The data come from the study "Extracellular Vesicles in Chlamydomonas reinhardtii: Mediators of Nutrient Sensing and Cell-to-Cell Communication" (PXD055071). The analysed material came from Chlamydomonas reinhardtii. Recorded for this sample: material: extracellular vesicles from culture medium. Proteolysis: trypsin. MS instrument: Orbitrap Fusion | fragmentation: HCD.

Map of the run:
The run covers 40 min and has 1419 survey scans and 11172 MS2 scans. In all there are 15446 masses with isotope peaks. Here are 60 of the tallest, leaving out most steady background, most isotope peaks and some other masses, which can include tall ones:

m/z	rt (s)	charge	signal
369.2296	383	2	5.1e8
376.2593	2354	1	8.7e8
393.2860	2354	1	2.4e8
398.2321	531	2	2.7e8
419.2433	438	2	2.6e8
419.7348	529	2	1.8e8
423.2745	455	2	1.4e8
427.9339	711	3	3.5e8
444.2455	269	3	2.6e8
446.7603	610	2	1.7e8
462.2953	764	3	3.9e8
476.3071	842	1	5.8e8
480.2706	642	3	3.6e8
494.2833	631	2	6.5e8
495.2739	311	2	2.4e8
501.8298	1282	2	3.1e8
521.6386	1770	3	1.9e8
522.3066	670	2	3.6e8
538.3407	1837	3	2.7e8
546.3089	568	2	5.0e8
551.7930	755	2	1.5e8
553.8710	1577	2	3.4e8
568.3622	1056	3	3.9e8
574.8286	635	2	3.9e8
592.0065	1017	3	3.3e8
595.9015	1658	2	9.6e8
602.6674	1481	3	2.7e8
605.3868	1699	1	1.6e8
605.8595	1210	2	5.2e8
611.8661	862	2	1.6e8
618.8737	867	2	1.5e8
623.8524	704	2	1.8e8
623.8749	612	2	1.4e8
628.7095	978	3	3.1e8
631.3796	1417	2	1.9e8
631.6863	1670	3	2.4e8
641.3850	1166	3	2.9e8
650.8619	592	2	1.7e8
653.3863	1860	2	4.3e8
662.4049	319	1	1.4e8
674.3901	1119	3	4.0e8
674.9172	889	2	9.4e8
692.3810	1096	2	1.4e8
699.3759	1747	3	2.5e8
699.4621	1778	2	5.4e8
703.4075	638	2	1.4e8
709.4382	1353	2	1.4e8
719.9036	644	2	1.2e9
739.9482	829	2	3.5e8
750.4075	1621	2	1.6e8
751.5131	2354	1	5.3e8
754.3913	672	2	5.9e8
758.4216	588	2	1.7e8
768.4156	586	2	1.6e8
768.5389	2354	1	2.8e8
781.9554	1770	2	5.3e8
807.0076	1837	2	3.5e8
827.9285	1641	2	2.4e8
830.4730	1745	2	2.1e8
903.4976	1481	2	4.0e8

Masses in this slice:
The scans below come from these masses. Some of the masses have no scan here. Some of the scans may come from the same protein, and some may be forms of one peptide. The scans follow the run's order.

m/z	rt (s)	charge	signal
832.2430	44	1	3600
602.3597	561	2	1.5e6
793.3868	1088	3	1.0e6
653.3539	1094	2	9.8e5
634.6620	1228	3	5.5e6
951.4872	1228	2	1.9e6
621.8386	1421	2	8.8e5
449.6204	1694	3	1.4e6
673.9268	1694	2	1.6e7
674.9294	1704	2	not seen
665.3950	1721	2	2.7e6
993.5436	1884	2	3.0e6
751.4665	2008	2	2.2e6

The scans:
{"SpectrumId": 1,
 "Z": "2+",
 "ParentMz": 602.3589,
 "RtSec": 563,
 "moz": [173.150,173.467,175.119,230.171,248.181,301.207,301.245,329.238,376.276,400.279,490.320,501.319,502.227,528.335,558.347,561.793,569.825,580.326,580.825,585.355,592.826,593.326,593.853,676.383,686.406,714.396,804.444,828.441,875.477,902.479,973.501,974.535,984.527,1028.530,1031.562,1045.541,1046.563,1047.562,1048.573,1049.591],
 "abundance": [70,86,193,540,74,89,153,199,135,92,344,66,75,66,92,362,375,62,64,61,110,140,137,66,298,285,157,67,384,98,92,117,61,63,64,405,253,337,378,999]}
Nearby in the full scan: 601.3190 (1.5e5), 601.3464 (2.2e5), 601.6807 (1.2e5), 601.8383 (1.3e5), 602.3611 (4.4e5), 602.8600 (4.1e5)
Match: (+229.16)-VAGAADNK(+229.16)
Probability correct: 98%
Next best: none close
Assignments: 230.17 (tag ion), 301.25 (a1), 329.24 (b1), 376.28 (y1), 400.28 (b2), 490.32 (y2), 528.34 (b4), 676.38 (y4), 686.41 (a6), 714.40 (b6), 804.44 (y6), 828.44 (b7), 875.48 (y7)

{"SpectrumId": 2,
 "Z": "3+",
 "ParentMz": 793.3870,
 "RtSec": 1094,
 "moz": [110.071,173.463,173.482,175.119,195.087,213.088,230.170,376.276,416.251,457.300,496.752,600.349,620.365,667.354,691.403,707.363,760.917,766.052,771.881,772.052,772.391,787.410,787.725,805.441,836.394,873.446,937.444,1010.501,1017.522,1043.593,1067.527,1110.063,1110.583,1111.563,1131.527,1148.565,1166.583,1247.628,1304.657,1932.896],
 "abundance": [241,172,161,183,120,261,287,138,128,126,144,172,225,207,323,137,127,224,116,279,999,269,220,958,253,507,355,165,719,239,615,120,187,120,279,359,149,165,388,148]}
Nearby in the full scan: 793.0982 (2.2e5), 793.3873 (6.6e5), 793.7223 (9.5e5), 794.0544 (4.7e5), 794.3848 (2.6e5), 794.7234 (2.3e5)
Match: (+229.16)-INYANPDMVGHTGDM(+15.99)AATVR
Probability correct: 99%
Next best: none close
Assignments: 110.07 (immonium H), 175.12 (y1), 195.09 (internal GH), 213.09 (internal PD), 230.17 (tag ion), 457.30 (b2), 600.35 (y6-CH4SO), 620.37 (b3), 691.40 (b4), 771.88 (b12²⁺), 772.05 (p-CH4SO³⁺), 787.73 (p-NH3³⁺), 805.44 (b5), 836.39 (y8), 873.45 (y9-CH4SO), 937.44 (y9), 1010.50 (y10-CH4SO), 1017.52 (b7), 1067.53 (y11-CH4SO), 1131.53 (y11), 1148.57 (b8), 1247.63 (b9), 1304.66 (b10), 1932.90 (b16)

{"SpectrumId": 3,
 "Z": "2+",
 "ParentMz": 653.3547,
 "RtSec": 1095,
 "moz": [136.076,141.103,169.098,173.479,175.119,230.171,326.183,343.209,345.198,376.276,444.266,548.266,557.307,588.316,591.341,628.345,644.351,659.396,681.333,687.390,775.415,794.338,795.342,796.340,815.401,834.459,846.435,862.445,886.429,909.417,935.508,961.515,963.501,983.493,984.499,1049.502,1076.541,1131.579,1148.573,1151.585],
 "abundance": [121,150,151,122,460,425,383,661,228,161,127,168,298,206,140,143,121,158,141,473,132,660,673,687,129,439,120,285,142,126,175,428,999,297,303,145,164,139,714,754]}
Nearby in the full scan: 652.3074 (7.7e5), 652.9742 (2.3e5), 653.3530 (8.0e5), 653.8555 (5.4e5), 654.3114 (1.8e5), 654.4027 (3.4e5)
Match: (+229.16)-DVSGVFEPAR
Probability correct: 99%
Next best: none close
Assignments: 141.10 (internal PA-CO), 169.10 (internal PA), 175.12 (y1), 230.17 (tag ion), 326.18 (y3-NH3), 343.21 (y3), 345.20 (b1), 444.27 (b2), 588.32 (b4), 644.35 (p-H2O²⁺), 659.40 (a5), 687.39 (b5), 775.42 (y7), 834.46 (b6), 862.45 (y8), 935.51 (a7), 961.52 (y9), 963.50 (b7)

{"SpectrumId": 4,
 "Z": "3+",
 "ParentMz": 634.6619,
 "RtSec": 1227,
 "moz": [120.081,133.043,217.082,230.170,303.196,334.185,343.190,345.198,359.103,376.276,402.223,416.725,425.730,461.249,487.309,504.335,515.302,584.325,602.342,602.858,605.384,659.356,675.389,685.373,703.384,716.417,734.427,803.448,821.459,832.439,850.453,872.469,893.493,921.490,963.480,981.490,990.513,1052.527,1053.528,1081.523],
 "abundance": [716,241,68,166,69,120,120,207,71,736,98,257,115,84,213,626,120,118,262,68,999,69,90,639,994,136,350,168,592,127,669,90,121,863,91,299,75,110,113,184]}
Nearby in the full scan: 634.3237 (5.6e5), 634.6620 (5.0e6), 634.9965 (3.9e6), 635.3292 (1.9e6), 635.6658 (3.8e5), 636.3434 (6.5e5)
Match: (+229.16)-N(+0.98)GLSTFAC(+57.02)SETQK(+229.16)
Probability correct: 99%
Next best: none close
Assignments: 120.08 (immonium F), 133.04 (immonium C(cam)), 217.08 (internal SE), 230.17 (tag ion), 303.20 (y3²⁺), 345.20 (b1), 376.28 (y1), 402.22 (b2), 487.31 (a3), 504.34 (y2), 515.30 (b3), 584.33 (b4-H2O), 602.34 (b4), 605.38 (y3), 675.39 (a5), 685.37 (b5-H2O), 703.38 (b5), 716.42 (y4-H2O), 734.43 (y4), 803.45 (y5-H2O), 821.46 (y5), 832.44 (b6-H2O), 850.45 (b6), 893.49 (a7), 921.49 (b7), 963.48 (y6-H2O), 981.49 (y6), 1052.53 (y7), 1053.53 (a8), 1081.52 (b8)

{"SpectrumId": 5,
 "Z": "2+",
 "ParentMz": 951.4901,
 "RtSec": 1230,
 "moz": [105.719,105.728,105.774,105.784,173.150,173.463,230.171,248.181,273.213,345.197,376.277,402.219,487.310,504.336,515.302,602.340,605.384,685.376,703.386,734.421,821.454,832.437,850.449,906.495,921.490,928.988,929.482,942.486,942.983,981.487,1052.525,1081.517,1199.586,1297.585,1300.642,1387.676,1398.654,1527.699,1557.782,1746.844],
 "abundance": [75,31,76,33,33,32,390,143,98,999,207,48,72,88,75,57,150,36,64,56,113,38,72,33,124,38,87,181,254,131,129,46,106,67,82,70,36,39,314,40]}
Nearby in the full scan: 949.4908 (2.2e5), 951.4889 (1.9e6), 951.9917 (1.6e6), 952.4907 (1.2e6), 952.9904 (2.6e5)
Same neutral mass as scan 4, at another charge and at about the same time. Recurring here: that scan's b8, y1, y2, y3, y4, y5, y6 and y7.
Match: (+229.16)-N(+0.98)GLSTFAC(+57.02)SETQK(+229.16)
Probability correct: 99%
Next best: none close
Assignments: 230.17 (tag ion), 345.20 (b1), 376.28 (y1), 402.22 (b2), 487.31 (a3), 504.34 (y2), 515.30 (b3), 602.34 (b4), 605.38 (y3), 685.38 (b5-H2O), 703.39 (b5), 734.42 (y4), 821.45 (y5), 832.44 (b6-H2O), 850.45 (b6), 921.49 (b7), 942.49 (p-H2O²⁺), 942.98 (p-NH3²⁺), 981.49 (y6), 1052.53 (y7), 1081.52 (b8), 1199.59 (y8), 1297.59 (b10), 1300.64 (y9), 1387.68 (y10), 1398.65 (b11), 1557.78 (y12)

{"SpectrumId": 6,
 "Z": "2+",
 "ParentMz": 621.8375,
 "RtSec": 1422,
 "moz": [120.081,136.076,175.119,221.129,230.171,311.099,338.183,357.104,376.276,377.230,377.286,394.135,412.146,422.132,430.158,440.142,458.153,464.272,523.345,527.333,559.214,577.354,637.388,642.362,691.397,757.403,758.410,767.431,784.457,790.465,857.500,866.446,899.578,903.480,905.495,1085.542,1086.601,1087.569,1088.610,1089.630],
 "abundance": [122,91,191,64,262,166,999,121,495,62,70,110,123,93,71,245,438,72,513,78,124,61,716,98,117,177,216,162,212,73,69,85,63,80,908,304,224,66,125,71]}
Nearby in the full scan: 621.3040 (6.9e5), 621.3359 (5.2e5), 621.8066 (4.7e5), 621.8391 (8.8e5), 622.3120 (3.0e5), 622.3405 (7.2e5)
Match: (+229.16)-FSLGGVDYR
Probability correct: 99%
Next best: none close
Assignments: 120.08 (immonium F), 136.08 (immonium Y), 175.12 (y1), 230.17 (tag ion), 338.18 (y2), 464.27 (b2), 577.35 (b3), 691.40 (b5), 790.47 (b6), 866.45 (y8), 905.50 (b7)

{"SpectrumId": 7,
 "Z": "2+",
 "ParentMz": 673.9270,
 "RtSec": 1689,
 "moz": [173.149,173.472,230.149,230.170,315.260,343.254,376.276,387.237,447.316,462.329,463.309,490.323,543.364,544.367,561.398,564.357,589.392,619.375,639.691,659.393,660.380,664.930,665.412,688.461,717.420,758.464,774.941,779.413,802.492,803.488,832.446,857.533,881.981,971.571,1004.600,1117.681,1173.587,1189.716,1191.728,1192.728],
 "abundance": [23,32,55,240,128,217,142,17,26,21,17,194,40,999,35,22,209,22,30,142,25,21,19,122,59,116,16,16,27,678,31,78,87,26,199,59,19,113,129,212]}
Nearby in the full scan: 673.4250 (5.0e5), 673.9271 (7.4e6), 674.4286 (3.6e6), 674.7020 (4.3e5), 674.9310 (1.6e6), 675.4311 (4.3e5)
Match: (+229.16)-IFVVDPAK(+229.16)
Probability correct: 99%
Next best: none close
Assignments: 230.17 (tag ion), 315.26 (a1), 343.25 (b1), 376.28 (y1), 447.32 (y2), 462.33 (a2), 490.32 (b2), 544.37 (y3), 561.40 (a3), 589.39 (b3), 659.39 (y4), 665.41 (p-NH3²⁺), 688.46 (b4), 758.46 (y5), 803.49 (b5), 857.53 (y6), 971.57 (b7), 1004.60 (y7)

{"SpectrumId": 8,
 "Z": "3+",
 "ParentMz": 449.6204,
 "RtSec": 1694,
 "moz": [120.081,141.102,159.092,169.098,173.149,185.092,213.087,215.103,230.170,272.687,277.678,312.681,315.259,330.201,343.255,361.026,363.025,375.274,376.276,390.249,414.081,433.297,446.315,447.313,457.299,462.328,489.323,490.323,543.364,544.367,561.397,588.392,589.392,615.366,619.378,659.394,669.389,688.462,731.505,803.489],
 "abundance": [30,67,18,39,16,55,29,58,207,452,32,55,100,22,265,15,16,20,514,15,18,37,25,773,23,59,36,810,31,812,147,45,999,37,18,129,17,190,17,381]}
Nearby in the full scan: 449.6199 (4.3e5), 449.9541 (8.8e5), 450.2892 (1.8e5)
Same neutral mass as scan 7, at another charge and at about the same time. Shared peaks include that scan's b2, b3, b4, b5, y1, y2, y3 and y4.
Match: (+229.16)-IFVVDPAK(+229.16)
Probability correct: 99%
Next best: none close
Assignments: 120.08 (immonium F), 141.10 (internal PA-CO), 169.10 (internal PA), 185.09 (internal DP-CO), 213.09 (internal DP), 215.10 (internal VD), 230.17 (tag ion), 272.69 (y3²⁺), 315.26 (a1), 330.20 (y4²⁺), 343.26 (b1), 376.28 (y1), 447.31 (y2), 462.33 (a2), 490.32 (b2), 544.37 (y3), 561.40 (a3), 589.39 (b3), 659.39 (y4), 688.46 (b4), 803.49 (b5)

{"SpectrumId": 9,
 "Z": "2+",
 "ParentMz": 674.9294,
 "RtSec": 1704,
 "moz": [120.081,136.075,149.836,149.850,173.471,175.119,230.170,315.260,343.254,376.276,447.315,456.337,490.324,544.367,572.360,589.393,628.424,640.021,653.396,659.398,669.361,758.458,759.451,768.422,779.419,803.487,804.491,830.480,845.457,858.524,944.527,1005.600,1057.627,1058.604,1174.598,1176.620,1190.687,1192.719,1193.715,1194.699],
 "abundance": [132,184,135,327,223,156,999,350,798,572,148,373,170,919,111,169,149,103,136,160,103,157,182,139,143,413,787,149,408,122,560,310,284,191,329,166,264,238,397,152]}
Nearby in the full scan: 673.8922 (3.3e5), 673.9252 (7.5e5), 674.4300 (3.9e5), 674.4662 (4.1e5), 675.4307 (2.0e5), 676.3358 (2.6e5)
Match: (+229.16)-IFVVDPAK(+229.16) at M+2
Probability correct: 99%
Next best: none close
Assignments: 120.08 (immonium F), 230.17 (tag ion), 315.26 (a1), 343.25 (b1), 376.28 (y1), 447.32 (y2), 490.32 (b2), 544.37 (y3), 589.39 (b3), 659.40 (y4), 758.46 (y5), 803.49 (b5), 804.49 (b5+i)

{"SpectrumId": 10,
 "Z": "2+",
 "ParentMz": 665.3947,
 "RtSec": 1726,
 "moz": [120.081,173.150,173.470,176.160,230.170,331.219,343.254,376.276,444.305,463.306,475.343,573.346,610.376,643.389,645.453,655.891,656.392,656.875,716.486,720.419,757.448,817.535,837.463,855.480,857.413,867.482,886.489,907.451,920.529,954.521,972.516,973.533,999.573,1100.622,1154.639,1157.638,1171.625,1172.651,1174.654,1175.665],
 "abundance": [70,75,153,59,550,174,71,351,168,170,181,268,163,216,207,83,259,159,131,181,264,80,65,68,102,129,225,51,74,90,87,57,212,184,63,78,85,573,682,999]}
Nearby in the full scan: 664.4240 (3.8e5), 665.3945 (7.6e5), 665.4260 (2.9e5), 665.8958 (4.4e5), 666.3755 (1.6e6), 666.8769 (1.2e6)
Match: (+229.16)-TLEFFSK(+229.16)
Probability correct: 99%
Next best: none close
Assignments: 120.08 (immonium F), 230.17 (tag ion), 331.22 (b1), 376.28 (y1), 444.31 (b2), 463.31 (y2), 573.35 (b3), 610.38 (y3), 656.39 (p-H2O²⁺), 656.88 (p-NH3²⁺), 720.42 (b4), 757.45 (y4), 867.48 (b5), 886.49 (y5), 954.52 (b6), 999.57 (y6)

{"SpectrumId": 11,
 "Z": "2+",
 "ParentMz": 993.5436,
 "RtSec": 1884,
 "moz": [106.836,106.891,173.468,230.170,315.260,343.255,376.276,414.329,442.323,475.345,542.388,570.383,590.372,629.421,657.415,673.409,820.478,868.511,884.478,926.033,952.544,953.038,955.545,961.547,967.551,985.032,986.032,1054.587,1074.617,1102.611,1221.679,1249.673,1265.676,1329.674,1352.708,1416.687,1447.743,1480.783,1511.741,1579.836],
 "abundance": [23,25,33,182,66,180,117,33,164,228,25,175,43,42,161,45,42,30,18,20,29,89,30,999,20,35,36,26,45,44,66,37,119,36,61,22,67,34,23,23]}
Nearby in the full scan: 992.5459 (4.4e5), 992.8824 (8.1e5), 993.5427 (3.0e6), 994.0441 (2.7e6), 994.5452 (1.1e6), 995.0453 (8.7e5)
Match: (+229.16)-LVQSPNSFFM(+15.99)DVK(+229.16)
Probability correct: 99%
Next best: none close
Assignments: 230.17 (tag ion), 315.26 (a1), 343.26 (b1), 376.28 (y1), 414.33 (a2), 442.32 (b2), 475.35 (y2), 542.39 (a3), 570.38 (b3), 590.37 (y3), 629.42 (a4), 657.42 (b4), 673.41 (y4-CH4SO), 820.48 (y5-CH4SO), 868.51 (b6), 884.48 (y5), 955.55 (b7), 961.55 (p-CH4SO²⁺), 967.55 (y6-CH4SO), 985.03 (p-NH3²⁺), 1074.62 (a8), 1102.61 (b8), 1221.68 (a9), 1249.67 (b9), 1265.68 (y9-CH4SO), 1329.67 (y9), 1352.71 (y10-CH4SO), 1447.74 (b11-CH4SO), 1511.74 (b11), 1579.84 (y12-CH4SO)

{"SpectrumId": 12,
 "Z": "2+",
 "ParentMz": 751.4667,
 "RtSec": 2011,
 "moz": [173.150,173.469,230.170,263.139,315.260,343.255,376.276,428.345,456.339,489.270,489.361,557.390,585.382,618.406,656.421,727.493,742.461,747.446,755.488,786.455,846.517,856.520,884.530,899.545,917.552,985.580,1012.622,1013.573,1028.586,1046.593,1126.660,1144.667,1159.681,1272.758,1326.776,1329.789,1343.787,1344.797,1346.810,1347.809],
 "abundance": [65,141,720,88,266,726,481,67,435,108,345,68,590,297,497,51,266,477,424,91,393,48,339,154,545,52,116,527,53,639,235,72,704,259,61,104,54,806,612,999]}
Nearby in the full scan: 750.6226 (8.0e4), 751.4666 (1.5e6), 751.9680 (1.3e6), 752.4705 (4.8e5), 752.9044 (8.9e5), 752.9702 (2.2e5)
Match: (+229.16)-LIEAVEELK(+229.16)
Probability correct: 99%
Next best: none close
Assignments: 230.17 (tag ion), 315.26 (a1), 343.26 (b1), 376.28 (y1), 428.35 (a2), 456.34 (b2), 489.36 (y2), 557.39 (a3), 585.38 (b3), 618.41 (y3), 656.42 (b4), 727.49 (a5), 742.46 (p-H2O²⁺), 747.45 (y4), 755.49 (b5), 846.52 (y5), 884.53 (b6), 899.55 (y6-H2O), 917.55 (y6), 985.58 (a7), 1013.57 (b7), 1028.59 (y7-H2O), 1046.59 (y7), 1126.66 (b8), 1159.68 (y8)

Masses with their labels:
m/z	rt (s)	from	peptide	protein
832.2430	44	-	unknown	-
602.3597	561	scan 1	(+229.16)-VAGAADNK(+229.16)	CBS domain-containing protein (A8J5B8)
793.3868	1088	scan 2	(+229.16)-INYANPDMVGHTGDM(+15.99)AATVR	phosphoglycerate mutase (2,3-diphosphoglycerate-independent) (A8HVU5)
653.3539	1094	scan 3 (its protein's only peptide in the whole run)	(+229.16)-DVSGVFEPAR	ABC transporter domain-containing protein (A0A2K3DWY8) (rests on one peptide)
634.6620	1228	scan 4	(+229.16)-N(+0.98)GLSTFAC(+57.02)SETQK(+229.16)	phosphoglycerate mutase (2,3-diphosphoglycerate-independent) (A8HVU5)
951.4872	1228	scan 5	(+229.16)-N(+0.98)GLSTFAC(+57.02)SETQK(+229.16)	phosphoglycerate mutase (2,3-diphosphoglycerate-independent) (A8HVU5)
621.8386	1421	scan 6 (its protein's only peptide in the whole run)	(+229.16)-FSLGGVDYR	Aldose 1-epimerase (A8HXA9) (rests on one peptide)
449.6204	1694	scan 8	(+229.16)-IFVVDPAK(+229.16)	CBS domain-containing protein (A8J5B8)
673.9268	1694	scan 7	(+229.16)-IFVVDPAK(+229.16)	CBS domain-containing protein (A8J5B8)
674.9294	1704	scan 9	(+229.16)-IFVVDPAK(+229.16) at M+2	CBS domain-containing protein (A8J5B8)
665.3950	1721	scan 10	(+229.16)-TLEFFSK(+229.16)	adhE
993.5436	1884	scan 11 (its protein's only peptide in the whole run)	(+229.16)-LVQSPNSFFM(+15.99)DVK(+229.16)	RPS27 (rests on one peptide)
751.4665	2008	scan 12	(+229.16)-LIEAVEELK(+229.16)	adhE

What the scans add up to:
- Scans 1, 7, 8 and 9: 2 peptides of CBS domain-containing protein (CHLRE_12g528000v5, A8J5B8). These scans cover residues 151-158 and 305-312 of its 409 residues.
- Scans 2, 4 and 5: 2 peptides of phosphoglycerate mutase (2,3-diphosphoglycerate-independent) (CHLRE_06g272050v5, A8HVU5). These scans cover residues 420-432 and 494-513 of its 626 residues.
- Scans 10 and 12: 2 peptides of alcohol dehydrogenase (adhE, Q1RS84). These scans cover residues 870-878 and 946-952 of its 954 residues.